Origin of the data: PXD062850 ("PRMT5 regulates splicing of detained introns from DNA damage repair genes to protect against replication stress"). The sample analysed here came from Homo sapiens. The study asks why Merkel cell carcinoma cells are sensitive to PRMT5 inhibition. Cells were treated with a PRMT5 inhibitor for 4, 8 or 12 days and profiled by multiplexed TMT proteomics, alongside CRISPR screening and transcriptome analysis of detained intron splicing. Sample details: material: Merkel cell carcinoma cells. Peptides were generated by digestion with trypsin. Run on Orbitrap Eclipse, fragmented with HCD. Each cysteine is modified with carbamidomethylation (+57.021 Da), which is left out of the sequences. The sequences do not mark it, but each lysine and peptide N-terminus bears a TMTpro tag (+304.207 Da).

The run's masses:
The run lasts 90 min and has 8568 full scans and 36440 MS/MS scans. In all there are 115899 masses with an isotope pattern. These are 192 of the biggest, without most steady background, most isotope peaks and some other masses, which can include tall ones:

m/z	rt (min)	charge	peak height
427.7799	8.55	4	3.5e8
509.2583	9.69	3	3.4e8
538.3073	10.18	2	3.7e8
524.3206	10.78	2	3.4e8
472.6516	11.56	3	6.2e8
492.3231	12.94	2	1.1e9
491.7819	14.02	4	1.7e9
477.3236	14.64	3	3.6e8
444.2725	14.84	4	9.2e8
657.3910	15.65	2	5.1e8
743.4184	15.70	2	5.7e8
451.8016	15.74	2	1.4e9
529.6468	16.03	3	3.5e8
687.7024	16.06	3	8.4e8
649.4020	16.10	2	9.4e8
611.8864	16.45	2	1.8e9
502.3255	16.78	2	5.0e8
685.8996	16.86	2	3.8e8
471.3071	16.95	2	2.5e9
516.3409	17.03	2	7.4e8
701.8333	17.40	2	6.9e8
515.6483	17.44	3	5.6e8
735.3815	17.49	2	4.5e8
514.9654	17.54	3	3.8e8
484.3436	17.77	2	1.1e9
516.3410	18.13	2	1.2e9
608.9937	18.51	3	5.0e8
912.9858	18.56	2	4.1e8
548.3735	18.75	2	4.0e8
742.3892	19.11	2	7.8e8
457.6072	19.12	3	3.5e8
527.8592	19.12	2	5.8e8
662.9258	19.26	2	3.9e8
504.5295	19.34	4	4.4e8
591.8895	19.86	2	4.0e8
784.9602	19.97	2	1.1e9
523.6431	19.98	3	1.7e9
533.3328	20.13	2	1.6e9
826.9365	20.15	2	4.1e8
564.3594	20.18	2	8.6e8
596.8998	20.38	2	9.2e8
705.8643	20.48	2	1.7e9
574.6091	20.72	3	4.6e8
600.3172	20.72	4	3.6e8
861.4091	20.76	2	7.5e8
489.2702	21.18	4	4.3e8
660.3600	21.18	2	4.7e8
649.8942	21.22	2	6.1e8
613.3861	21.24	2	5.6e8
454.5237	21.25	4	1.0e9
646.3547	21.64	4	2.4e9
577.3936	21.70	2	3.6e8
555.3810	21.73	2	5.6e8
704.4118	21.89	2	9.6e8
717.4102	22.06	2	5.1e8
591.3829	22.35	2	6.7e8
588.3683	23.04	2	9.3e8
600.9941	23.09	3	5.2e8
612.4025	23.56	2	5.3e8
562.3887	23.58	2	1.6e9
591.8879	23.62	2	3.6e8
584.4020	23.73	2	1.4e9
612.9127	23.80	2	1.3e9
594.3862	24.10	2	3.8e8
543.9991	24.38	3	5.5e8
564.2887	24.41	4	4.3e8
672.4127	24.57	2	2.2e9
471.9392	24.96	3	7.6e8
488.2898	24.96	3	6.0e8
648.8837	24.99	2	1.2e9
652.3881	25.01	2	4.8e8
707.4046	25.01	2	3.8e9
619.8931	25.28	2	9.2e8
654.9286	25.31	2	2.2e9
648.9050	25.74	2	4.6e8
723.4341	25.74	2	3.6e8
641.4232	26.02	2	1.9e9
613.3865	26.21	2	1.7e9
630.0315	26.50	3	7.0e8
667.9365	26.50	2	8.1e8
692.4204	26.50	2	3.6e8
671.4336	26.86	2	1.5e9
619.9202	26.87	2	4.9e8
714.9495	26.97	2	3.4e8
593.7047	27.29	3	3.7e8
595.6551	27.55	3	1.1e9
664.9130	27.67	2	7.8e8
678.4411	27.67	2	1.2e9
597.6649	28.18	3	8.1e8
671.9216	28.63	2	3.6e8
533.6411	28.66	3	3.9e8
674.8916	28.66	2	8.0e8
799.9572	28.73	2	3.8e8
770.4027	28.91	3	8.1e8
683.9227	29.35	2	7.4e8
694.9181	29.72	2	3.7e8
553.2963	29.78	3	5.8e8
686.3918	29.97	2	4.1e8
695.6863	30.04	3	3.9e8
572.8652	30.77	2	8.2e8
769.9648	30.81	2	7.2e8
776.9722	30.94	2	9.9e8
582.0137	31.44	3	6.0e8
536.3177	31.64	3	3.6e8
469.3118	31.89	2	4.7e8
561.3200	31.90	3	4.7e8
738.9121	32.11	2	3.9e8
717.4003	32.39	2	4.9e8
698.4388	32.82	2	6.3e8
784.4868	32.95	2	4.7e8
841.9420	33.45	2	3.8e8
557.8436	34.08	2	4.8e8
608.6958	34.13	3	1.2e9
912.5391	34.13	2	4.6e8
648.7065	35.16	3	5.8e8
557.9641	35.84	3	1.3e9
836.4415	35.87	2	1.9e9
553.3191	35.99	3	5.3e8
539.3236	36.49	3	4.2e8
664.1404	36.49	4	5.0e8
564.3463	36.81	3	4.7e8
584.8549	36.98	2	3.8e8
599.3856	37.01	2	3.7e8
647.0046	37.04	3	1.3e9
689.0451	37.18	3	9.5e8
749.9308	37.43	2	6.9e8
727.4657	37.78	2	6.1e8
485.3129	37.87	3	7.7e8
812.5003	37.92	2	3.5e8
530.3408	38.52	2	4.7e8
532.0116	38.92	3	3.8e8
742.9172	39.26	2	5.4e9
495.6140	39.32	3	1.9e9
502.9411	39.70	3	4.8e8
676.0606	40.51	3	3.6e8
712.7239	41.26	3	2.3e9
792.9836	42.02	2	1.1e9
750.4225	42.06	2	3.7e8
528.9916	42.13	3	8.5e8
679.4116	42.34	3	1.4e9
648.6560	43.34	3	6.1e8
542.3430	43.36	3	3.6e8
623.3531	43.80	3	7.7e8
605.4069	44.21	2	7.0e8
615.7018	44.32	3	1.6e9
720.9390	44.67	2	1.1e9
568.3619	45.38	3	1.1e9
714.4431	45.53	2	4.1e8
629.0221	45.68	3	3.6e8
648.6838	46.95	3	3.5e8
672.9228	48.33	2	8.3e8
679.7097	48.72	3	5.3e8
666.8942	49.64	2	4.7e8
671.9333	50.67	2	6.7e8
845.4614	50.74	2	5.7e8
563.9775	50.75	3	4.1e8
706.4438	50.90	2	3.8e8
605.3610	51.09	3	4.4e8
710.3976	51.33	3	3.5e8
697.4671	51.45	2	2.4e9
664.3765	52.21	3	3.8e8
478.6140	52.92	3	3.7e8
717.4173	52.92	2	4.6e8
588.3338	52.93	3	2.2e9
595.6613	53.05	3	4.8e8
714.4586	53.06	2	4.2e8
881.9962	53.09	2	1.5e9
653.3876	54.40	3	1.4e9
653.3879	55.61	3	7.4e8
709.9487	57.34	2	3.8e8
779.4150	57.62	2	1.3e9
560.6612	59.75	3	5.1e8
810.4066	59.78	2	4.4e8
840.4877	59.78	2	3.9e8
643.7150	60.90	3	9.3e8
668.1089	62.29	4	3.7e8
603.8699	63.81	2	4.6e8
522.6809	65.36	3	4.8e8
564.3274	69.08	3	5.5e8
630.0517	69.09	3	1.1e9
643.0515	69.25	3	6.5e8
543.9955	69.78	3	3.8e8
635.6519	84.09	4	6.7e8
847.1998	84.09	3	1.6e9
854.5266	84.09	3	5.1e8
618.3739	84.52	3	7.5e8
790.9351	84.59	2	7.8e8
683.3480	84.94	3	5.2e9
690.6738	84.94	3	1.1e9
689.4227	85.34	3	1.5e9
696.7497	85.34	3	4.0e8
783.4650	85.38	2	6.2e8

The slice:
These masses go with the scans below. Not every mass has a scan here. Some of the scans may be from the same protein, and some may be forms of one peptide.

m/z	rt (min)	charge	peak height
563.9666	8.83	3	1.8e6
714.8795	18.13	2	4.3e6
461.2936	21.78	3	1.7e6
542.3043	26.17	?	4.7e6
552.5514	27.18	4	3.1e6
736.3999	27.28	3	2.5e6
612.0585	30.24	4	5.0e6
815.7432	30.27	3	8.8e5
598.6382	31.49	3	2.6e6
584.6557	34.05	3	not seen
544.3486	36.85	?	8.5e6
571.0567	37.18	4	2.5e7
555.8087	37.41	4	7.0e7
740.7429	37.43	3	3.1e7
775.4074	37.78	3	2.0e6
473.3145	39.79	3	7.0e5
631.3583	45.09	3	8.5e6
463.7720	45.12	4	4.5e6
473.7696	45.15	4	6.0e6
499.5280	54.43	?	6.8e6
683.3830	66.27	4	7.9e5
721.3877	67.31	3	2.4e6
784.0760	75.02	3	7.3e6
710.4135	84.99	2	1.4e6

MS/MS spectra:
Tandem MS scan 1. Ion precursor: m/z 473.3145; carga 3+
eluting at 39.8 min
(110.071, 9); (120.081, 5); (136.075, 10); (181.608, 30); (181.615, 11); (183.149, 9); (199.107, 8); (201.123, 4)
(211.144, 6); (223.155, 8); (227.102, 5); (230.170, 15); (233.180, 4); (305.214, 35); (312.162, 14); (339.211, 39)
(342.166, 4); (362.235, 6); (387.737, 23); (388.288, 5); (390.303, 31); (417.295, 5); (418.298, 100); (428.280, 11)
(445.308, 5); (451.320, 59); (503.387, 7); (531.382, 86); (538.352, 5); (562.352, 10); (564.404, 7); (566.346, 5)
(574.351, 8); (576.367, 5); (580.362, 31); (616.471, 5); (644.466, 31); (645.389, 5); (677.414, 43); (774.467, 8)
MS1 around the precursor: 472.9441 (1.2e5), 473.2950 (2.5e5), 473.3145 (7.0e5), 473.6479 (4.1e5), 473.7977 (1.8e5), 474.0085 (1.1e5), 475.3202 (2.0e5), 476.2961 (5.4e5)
Matched peaks:
* 451.320 = y1 +K
* 580.362 = y2 +E
* 677.414 = y3 +P
* 339.211 = y3(2+)
* 774.467 = y4 +P
* 387.737 = y4(2+)
* 418.298 = b1 +I
* 531.382 = b2 +I
* 644.466 = b3 +L
* 562.352 = y2-H2O
* 390.303 = a1
* 503.387 = a2
* 616.471 = a3
* 183.149 = int LP-CO
* 199.107 = int PE-CO
* 211.144 = int LP
* 227.102 = int PE
* 305.214 = intact tag
Proposed peptides: {"IILPPEK": "99%"}

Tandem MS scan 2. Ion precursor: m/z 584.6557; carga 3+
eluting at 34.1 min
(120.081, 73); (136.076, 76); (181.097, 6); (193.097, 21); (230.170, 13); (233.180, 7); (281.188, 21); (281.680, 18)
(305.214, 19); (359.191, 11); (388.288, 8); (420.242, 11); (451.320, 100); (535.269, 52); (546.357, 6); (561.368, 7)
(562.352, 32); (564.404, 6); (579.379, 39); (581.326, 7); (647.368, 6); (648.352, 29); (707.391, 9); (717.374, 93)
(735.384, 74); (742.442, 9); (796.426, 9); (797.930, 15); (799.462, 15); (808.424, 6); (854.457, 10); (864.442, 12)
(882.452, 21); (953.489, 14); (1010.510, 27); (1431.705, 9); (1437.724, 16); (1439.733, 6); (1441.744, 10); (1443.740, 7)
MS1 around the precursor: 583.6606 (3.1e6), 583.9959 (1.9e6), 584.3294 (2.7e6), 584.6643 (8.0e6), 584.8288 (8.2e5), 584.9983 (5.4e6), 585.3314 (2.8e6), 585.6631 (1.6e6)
Matched peaks:
* 451.320 = y1 +K
* 579.379 = y2 +Q
* 742.442 = y3 +Y
* 799.462 = y4 +G
* 420.242 = b1 +D
* 535.269 = b2 +D
* 648.352 = b3 +L
* 735.384 = b4 +S
* 882.452 = b5 +F
* 953.489 = b6 +A
* 1010.510 = b7 +G
* 561.368 = y2-H2O
* 562.352 = y2-NH3
* 281.680 = y2-NH3(2+)
* 717.374 = b4-H2O
* 864.442 = b5-H2O
* 707.391 = a4
* 854.457 = a5
* 120.081 = Imm-F
* 136.076 = Imm-Y
* 305.214 = intact tag
Proposed peptides: {"DDLSFAGYQK": "99%"}

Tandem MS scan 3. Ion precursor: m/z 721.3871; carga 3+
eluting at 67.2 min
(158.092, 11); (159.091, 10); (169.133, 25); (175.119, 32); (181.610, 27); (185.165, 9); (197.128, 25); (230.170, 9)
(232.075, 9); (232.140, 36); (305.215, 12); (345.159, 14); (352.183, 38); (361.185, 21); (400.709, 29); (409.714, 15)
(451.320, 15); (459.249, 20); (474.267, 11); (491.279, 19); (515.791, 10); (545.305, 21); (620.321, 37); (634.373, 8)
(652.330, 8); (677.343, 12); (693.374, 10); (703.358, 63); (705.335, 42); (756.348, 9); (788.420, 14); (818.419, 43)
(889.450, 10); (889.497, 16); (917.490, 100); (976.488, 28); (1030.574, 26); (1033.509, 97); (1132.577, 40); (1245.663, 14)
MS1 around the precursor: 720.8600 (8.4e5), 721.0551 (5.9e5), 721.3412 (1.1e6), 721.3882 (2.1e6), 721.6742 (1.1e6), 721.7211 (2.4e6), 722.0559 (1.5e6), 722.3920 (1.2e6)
Matched peaks:
* 175.119 = y1 +R
* 232.140 = y2 +G
* 361.185 = y3 +E
* 474.267 = y4 +L
* 545.305 = y5 +A
* 705.335 = y6 +C
* 409.714 = y7(2+) +L
* 889.450 = y8 +A
* 976.488 = y9 +S
* 1033.509 = y10 +G
* 1132.577 = y11 +V
* 1245.663 = y12 +I
* 491.279 = b2 +GE
* 620.321 = b3 +E
* 818.419 = b5 +TP
* 917.490 = b6 +V
* 1030.574 = b7 +I
* 158.092 = y1-NH3
* 400.709 = y7-H2O(2+)
* 703.358 = b4-H2O
* 889.497 = a6
* 169.133 = int PV-CO
* 197.128 = int PV
* 232.075 = int CA
* 345.159 = int ALC
* 305.215 = intact tag
Proposed peptides: {"GEETPVIVGSALCALEGR": "99%"}

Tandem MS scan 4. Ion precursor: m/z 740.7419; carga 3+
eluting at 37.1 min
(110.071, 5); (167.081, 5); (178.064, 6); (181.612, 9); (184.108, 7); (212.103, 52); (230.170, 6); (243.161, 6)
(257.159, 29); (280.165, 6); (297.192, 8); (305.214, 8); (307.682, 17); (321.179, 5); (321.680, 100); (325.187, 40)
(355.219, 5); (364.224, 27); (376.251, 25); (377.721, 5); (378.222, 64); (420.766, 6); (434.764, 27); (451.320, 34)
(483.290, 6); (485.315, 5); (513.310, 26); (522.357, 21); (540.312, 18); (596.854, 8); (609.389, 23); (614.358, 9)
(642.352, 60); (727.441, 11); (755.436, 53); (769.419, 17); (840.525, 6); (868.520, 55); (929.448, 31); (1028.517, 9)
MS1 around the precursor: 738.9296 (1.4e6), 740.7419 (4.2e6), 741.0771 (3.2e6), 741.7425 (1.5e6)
Matched peaks:
* 451.320 = y1 +K
* 522.357 = y2 +A
* 609.389 = y3 +S
* 769.419 = y4 +C
* 929.448 = y5 +C
* 1028.517 = y6 +V
* 376.251 = b1 +A
* 513.310 = b2 +H
* 257.159 = b2(2+)
* 642.352 = b3 +E
* 321.680 = b3(2+)
* 755.436 = b4 +I
* 378.222 = b4(2+)
* 868.520 = b5 +L
* 434.764 = b5(2+)
* 483.290 = b6(2+) +P
* 540.312 = b7(2+) +N
* 596.854 = b8(2+) +L
* 485.315 = a2
* 614.358 = a3
* 727.441 = a4
* 840.525 = a5
* 184.108 = int PN-CO
* 212.103 = int PN
* 325.187 = int LPN
* 110.071 = Imm-H
* 305.214 = intact tag
Proposed peptides: {"AHEILPNLVCCSAK": "99%"}

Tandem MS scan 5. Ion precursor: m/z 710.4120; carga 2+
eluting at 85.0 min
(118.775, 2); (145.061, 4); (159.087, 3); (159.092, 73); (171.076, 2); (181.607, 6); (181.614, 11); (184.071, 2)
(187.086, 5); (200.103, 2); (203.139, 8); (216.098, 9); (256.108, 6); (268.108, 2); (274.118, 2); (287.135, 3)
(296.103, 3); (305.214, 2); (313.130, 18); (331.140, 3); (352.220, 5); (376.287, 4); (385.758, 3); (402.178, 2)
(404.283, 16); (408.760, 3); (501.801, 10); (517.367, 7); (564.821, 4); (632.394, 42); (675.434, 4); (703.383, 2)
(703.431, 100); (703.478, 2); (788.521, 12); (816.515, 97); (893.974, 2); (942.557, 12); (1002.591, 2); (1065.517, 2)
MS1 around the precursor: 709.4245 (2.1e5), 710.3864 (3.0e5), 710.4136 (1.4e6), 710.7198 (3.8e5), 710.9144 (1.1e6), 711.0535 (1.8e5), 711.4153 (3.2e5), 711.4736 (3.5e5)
Matched peaks:
* 203.139 = y2 +AL
* 404.283 = b1 +V
* 517.367 = b2 +L
* 632.394 = b3 +D
* 703.431 = b4 +A
* 816.515 = b5 +I
* 1002.591 = b6 +W
* 376.287 = a1
* 675.434 = a4
* 788.521 = a5
* 145.061 = int SG
* 200.103 = int GAA
* 216.098 = int SGA
* 256.108 = int WS-H2O
* 274.118 = int WS
* 287.135 = int SGAA
* 313.130 = int WSG-H2O
* 331.140 = int WSG
* 402.178 = int WSGA
* 159.092 = Imm-W
* 305.214 = intact tag
Proposed peptides: {"VLDAIWSGAAL": "99%"}

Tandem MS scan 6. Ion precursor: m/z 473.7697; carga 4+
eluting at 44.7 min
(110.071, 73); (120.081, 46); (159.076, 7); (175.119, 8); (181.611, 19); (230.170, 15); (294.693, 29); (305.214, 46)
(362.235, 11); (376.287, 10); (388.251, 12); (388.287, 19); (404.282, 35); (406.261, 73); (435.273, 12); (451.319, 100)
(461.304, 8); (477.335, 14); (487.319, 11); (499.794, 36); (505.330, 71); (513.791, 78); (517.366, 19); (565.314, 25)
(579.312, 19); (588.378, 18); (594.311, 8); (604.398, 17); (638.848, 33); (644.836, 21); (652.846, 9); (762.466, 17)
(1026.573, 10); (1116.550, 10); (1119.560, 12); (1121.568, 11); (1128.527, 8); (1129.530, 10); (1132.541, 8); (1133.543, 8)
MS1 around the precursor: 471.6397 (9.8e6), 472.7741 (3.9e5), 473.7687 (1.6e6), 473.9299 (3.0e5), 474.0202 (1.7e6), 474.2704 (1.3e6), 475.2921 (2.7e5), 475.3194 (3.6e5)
Matched peaks:
* 451.319 = y1 +K
* 588.378 = y2 +H
* 294.693 = y2(2+)
* 594.311 = y7(2+)
* 644.836 = y8(2+) +T
* 406.261 = b1 +T
* 505.330 = b2 +V
* 604.398 = b3 +V
* 762.466 = b5 +TG
* 1026.573 = b7 +IE(+21.98)
* 487.319 = b2-H2O
* 477.335 = a2
* 159.076 = int TG
* 110.071 = Imm-H
* 120.081 = Imm-F
* 305.214 = intact tag
Proposed peptides: {"TVVTGIEMFHK with a sodium ion in place of a proton (+21.982 Da) (unlocalised)": "90%"}

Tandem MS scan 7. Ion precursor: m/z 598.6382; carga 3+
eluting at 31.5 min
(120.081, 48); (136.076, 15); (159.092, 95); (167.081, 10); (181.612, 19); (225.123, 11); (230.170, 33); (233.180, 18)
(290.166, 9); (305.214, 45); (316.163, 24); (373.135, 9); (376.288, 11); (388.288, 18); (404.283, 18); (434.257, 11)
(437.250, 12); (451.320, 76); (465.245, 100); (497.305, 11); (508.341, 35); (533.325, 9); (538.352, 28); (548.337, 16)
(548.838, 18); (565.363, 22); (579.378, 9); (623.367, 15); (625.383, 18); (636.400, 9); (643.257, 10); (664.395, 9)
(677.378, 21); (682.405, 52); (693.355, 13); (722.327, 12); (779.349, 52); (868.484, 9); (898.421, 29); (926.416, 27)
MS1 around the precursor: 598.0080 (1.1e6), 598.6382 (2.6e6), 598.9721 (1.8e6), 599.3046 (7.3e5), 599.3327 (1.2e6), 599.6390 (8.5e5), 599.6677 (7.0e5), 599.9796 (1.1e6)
Matched peaks:
* 451.320 = y1 +K
* 538.352 = y2 +S
* 625.383 = y3 +S
* 682.405 = y4 +G
* 868.484 = y5 +W
* 465.245 = b1 +C
* 722.327 = b3 +PC
* 779.349 = b4 +G
* 926.416 = b5 +F
* 664.395 = y4-H2O
* 437.250 = a1
* 898.421 = a5
* 120.081 = Imm-F
* 159.092 = Imm-W
* 305.214 = intact tag
Proposed peptides: {"CPCGFWGSSK": "99%"}

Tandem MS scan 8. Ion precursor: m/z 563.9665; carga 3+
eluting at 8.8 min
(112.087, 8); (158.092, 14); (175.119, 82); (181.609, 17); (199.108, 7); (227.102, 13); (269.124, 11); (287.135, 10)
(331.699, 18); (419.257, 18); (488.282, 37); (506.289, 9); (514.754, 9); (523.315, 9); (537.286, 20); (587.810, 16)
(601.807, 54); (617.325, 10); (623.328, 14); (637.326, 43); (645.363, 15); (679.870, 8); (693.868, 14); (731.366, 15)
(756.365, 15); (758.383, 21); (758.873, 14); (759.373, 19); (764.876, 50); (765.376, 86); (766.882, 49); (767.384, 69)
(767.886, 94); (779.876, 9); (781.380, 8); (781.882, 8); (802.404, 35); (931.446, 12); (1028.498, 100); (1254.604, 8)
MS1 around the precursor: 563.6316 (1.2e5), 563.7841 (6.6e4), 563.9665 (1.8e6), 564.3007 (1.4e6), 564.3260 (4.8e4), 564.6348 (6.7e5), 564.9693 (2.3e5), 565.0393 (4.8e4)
Matched peaks:
* 175.119 = y1 +R
* 488.282 = y4 +ALE
* 617.325 = y5 +E
* 731.366 = y6 +N
* 802.404 = y7 +A
* 931.446 = y8 +E
* 1028.498 = y9 +P
* 514.754 = y9(2+)
* 419.257 = b1 +N
* 506.289 = b2 +S
* 331.699 = b3(2+) +R
* 537.286 = b7(2+)
* 601.807 = b8(2+) +E
* 637.326 = b9(2+) +A
* 693.868 = b10(2+) +L
* 758.383 = b11(2+) +E
* 158.092 = y1-NH3
* 287.135 = y2-NH3
* 1254.604 = y11-NH3
* 645.363 = b3-NH3
* 199.108 = int PE-CO
* 227.102 = int PE
* 112.087 = Imm-R-NH3
Proposed peptides: {"NSRPEANEALER": "99%"}

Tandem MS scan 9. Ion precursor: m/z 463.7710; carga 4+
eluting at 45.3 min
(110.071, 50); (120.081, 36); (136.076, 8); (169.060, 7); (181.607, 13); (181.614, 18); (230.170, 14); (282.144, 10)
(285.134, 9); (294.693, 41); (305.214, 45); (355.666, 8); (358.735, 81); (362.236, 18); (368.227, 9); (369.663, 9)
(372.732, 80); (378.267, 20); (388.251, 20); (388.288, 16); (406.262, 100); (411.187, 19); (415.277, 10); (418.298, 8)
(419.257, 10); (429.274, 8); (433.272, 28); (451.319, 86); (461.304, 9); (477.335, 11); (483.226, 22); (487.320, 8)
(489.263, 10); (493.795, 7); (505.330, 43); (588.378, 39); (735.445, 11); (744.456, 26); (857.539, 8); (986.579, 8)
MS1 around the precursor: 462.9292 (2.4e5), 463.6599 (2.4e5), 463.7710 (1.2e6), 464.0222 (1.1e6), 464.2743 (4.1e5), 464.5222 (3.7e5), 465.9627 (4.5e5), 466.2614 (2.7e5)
Relative to scan 6, the neutral mass is about 39.99 Da lighter. Recurring here: scan 6's b1, b2, y1, y2 and y2(2+). Shifted by that mass: scan 6's b7 to 986.579.
Matched peaks:
* 451.319 = y1 +K
* 588.378 = y2 +H
* 294.693 = y2(2+)
* 735.445 = y3 +F
* 368.227 = y3(2+)
* 406.262 = b1 +T
* 505.330 = b2 +V
* 744.456 = b5 +VT(-18.01)G
* 857.539 = b6 +I
* 986.579 = b7 +E
* 489.263 = y5-H2O(2+)
* 487.320 = b2-H2O
* 378.267 = a1
* 477.335 = a2
* 285.134 = int FH
* 110.071 = Imm-H
* 120.081 = Imm-F
* 305.214 = intact tag
Proposed peptides: {"TVVT(-18.01)GIEMFHK": "85%"}

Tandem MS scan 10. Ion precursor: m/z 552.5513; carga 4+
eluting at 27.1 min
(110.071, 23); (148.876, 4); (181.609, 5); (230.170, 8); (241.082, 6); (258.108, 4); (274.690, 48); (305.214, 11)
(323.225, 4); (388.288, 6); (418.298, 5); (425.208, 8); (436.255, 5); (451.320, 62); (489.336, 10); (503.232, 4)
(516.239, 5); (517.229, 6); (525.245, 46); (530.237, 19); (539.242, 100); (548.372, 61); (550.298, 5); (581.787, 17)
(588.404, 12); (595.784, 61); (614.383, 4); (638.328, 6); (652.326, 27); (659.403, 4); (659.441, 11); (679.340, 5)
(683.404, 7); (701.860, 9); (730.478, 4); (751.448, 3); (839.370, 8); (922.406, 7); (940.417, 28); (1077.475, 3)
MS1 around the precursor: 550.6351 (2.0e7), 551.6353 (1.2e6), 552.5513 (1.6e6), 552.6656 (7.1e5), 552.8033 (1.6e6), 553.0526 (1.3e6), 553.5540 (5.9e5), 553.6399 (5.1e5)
Matched peaks:
* 451.320 = y1 +K
* 548.372 = y2 +P
* 274.690 = y2(2+)
* 436.255 = b1 +M
* 550.298 = b2 +N
* 679.340 = b3 +E
* 839.370 = b4 +C
* 940.417 = b5 +T
* 1077.475 = b6 +H
* 539.242 = b6(2+)
* 595.784 = b7(2+) +L
* 652.326 = b8(2+) +I
* 701.860 = b9(2+) +V
* 659.403 = y3-H2O
* 922.406 = b5-H2O
* 530.237 = b6-H2O(2+)
* 258.108 = int QE
* 110.071 = Imm-H
* 305.214 = intact tag
Proposed peptides: {"MNECTHLIVQEPK": "99%"}

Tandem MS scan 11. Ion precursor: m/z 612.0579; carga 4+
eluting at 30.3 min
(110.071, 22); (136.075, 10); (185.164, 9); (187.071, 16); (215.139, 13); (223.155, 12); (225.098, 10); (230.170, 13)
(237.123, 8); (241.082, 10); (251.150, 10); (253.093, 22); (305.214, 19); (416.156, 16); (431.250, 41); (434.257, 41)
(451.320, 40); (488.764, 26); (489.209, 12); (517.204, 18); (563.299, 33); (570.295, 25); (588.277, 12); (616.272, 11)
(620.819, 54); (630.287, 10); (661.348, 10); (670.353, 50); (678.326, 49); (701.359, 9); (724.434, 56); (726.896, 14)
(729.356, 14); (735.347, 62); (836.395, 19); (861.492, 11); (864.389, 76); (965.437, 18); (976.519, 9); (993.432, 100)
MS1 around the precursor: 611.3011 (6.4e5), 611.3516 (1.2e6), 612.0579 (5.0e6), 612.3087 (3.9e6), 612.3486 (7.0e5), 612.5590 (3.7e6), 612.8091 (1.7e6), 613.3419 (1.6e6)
Matched peaks:
* 451.320 = y1 +K
* 724.434 = y3 +LC
* 861.492 = y4 +H
* 431.250 = y4(2+)
* 976.519 = y5 +D
* 488.764 = y5(2+)
* 570.295 = y6(2+) +Y
* 620.819 = y7(2+) +T
* 670.353 = y8(2+) +V
* 726.896 = y9(2+) +I
* 434.257 = b1 +E
* 563.299 = b2 +E
* 678.326 = b3 +D
* 735.347 = b4 +G
* 864.389 = b5 +E
* 993.432 = b6 +E
* 661.348 = y8-H2O(2+)
* 836.395 = a5
* 965.437 = a6
* 187.071 = int GE
* 223.155 = int HL-CO
* 225.098 = int DH-CO
* 251.150 = int HL
* 253.093 = int DH
* 416.156 = int YDH
* 517.204 = int TYDH
* 110.071 = Imm-H
* 136.075 = Imm-Y
* 305.214 = intact tag
Proposed peptides: {"EEDGEEIVTYDHLCK": "99%"}

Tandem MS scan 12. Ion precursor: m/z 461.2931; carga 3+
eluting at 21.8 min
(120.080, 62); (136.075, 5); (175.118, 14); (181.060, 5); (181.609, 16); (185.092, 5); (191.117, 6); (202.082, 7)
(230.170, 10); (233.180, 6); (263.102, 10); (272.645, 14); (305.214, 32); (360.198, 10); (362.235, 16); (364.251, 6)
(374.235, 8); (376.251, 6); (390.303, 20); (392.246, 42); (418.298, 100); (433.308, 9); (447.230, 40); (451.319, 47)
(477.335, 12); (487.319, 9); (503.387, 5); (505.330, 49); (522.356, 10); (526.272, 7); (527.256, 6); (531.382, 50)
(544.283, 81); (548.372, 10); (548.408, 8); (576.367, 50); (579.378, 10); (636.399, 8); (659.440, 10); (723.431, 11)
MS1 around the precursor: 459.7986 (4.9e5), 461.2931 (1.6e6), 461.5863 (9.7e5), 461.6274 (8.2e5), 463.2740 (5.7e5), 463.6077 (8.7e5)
Matched peaks:
* 451.319 = y1 +K
* 522.356 = y2 +A
* 579.378 = y3 +G
* 636.399 = y4 +G
* 723.431 = y5 +S
* 418.298 = b1 +L
* 531.382 = b2 +L
* 659.440 = b3 +Q
* 433.308 = y1-H2O
* 505.330 = y2-NH3
* 390.303 = a1
* 503.387 = a2
* 202.082 = int SGG
* 305.214 = intact tag
Proposed peptides: {"LLQSGGAK": "99%"}

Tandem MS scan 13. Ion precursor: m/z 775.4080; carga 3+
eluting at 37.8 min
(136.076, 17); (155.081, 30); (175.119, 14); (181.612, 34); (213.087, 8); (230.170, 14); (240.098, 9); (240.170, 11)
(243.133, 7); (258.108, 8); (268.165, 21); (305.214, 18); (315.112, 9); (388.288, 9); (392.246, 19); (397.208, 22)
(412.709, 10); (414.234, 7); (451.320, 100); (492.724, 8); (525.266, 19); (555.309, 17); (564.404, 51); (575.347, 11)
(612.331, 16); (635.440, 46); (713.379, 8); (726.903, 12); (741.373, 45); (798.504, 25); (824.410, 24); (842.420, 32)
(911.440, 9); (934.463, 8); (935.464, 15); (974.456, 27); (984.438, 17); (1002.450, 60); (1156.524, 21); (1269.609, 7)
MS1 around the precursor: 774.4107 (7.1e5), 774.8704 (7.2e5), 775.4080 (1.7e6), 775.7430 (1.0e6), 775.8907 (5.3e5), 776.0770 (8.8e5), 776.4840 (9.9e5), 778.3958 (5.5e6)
Matched peaks:
* 451.320 = y1 +K
* 564.404 = y2 +I
* 635.440 = y3 +A
* 798.504 = y4 +Y
* 392.246 = b1 +S
* 555.309 = b2 +Y
* 612.331 = b3 +G
* 741.373 = b4 +E
* 842.420 = b5 +T
* 1002.450 = b6 +C
* 1156.524 = b8 +PG
* 1269.609 = b9 +L
* 824.410 = b5-H2O
* 984.438 = b6-H2O
* 713.379 = a4
* 974.456 = a6
* 155.081 = int PG
* 240.098 = int EQ-H2O
* 243.133 = int LE
* 258.108 = int EQ
* 268.165 = int PGL
* 315.112 = int CPG
* 397.208 = int PGLE
* 525.266 = int PGLEQ
* 136.076 = Imm-Y
* 305.214 = intact tag
Proposed peptides: {"SYGETCPGLEQYAIK": "99%"}

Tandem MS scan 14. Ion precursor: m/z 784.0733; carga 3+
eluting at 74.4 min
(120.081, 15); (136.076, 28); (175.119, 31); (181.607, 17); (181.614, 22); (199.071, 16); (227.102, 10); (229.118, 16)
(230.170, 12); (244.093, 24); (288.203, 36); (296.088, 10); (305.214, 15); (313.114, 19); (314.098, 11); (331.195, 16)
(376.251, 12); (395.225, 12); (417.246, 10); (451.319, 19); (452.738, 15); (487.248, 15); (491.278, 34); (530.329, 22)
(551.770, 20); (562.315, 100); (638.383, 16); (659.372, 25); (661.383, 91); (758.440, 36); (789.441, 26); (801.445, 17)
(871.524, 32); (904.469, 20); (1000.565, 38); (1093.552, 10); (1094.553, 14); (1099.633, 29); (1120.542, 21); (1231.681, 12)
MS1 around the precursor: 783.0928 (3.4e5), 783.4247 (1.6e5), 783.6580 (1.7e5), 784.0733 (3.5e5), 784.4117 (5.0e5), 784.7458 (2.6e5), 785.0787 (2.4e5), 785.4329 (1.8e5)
Matched peaks:
* 175.119 = y1 +R
* 288.203 = y2 +I
* 417.246 = y3 +E
* 530.329 = y4 +L
* 659.372 = y5 +E
* 758.440 = y6 +V
* 871.524 = y7 +L
* 1000.565 = y8 +E
* 1099.633 = y9 +V
* 376.251 = b1 +A
* 491.278 = b2 +D
* 562.315 = b3 +A
* 661.383 = b4 +V
* 789.441 = b5 +Q
* 904.469 = b6 +D
* 1120.542 = b8 +SE
* 229.118 = int VE
* 244.093 = int QD
* 305.214 = intact tag
Proposed peptides: {"ADAVQDSEMVELVELEIR": "99%"}

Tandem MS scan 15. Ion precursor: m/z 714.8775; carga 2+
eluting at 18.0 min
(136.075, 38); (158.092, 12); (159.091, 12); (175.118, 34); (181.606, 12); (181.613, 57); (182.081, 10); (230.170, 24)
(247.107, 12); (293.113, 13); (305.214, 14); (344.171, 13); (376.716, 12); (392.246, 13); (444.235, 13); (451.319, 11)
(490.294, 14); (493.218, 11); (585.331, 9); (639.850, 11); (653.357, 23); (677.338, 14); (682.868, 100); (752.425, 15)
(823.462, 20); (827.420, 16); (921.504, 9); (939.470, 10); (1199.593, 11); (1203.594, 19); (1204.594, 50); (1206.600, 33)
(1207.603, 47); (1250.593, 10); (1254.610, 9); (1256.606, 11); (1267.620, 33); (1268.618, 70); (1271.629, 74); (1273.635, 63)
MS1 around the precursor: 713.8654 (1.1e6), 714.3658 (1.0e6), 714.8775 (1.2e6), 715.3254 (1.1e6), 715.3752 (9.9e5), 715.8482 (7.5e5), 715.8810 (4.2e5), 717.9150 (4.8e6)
Matched peaks:
* 175.118 = y1 +R
* 493.218 = y4 +ACS
* 677.338 = y6 +AL
* 939.470 = y8 +YV
* 490.294 = b2 +GQ
* 653.357 = b3 +Y
* 752.425 = b4 +V
* 823.462 = b5 +A
* 158.092 = y1-NH3
* 136.075 = Imm-Y
* 305.214 = intact tag
Proposed peptides: {"GQYVALACSR": "90%"}

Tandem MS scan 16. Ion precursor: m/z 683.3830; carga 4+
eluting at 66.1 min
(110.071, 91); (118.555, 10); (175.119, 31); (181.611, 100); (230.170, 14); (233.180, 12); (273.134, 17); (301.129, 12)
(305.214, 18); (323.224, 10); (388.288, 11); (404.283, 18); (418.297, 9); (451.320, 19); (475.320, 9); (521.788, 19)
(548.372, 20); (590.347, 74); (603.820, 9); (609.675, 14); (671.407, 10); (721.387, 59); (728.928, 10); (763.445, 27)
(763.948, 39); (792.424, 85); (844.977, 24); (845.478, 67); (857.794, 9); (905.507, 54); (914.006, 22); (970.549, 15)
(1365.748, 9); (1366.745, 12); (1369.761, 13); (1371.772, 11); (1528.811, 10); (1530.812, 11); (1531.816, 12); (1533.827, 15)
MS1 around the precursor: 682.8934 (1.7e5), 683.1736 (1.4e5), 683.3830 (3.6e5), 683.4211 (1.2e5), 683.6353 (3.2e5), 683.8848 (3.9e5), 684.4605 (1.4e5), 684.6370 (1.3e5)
Matched peaks:
* 175.119 = y1 +R
* 763.445 = y10(2+)
* 844.977 = y11(2+) +Y
* 404.283 = b1 +V
* 475.320 = b2 +A
* 590.347 = b3 +D
* 721.387 = b4 +M
* 792.424 = b5 +A
* 905.507 = b6 +L
* 521.788 = b7(2+) +H
* 1365.748 = precursor(2+)
* 273.134 = int HY-CO
* 301.129 = int HY
* 110.071 = Imm-H
* 305.214 = intact tag
* 763.948 = y10(2+)+i
Proposed peptides: {"VADMALHYANKYNIMLVR": "99%"}

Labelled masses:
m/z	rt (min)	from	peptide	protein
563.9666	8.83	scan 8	NSRPEANEALER	CLIC4
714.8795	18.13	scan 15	GQYVALACSR	NOP9
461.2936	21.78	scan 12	LLQSGGAK	TOPBP1
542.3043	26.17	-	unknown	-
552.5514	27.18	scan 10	MNECTHLIVQEPK	TOPBP1
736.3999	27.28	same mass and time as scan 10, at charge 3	MNECTHLIVQEPK	TOPBP1
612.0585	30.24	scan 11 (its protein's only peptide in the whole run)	EEDGEEIVTYDHLCK	CHURC1 (rests on one peptide)
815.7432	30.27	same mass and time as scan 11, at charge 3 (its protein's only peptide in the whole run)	EEDGEEIVTYDHLCK	CHURC1 (rests on one peptide)
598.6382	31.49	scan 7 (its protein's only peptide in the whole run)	CPCGFWGSSK	ZFAND3 (rests on one peptide)
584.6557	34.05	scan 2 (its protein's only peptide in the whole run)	DDLSFAGYQK	TWF2 (rests on one peptide)
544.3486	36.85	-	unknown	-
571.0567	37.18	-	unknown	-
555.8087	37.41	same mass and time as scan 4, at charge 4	AHEILPNLVCCSAK	CCT8
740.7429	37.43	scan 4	AHEILPNLVCCSAK	CCT8
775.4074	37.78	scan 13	SYGETCPGLEQYAIK	CCT8
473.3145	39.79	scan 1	IILPPEK	TUFM
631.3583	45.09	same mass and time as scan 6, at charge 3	TVVTGIEMFHK and a sodium ion in place of a proton (+21.982 Da), position not fixed by the fragments	TUFM
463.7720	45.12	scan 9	TVVT(-18.01)GIEMFHK	TUFM
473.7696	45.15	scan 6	TVVTGIEMFHK plus a sodium ion in place of a proton (+21.982 Da), site not determined	TUFM
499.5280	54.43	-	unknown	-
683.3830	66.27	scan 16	VADMALHYANKYNIMLVR	CCT8
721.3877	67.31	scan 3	GEETPVIVGSALCALEGR	TUFM
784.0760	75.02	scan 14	ADAVQDSEMVELVELEIR	TUFM
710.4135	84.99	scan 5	VLDAIWSGAAL	NOP9

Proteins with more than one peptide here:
- Scans 1, 3, 6, 9 and 14: 4 peptides of Elongation factor Tu, mitochondrial (TUFM, P49411). These scans cover residues 186-203, 213-230, 304-314 and 392-398 of its 455 residues.
- Scans 4, 13 and 16: 3 peptides of T-complex protein 1 subunit theta (CCT8, P50990). These scans cover residues 139-152, 297-314 and 425-439 of its 548 residues.
- Scans 5 and 15: 2 peptides of Nucleolar protein 9 (NOP9, Q86U38). These scans cover residues 550-559 and 564-574 of its 636 residues.
- Scans 10 and 12: 2 peptides of DNA topoisomerase 2-binding protein 1 (TOPBP1, Q92547). These scans cover residues 235-247 and 1414-1421 of its 1522 residues.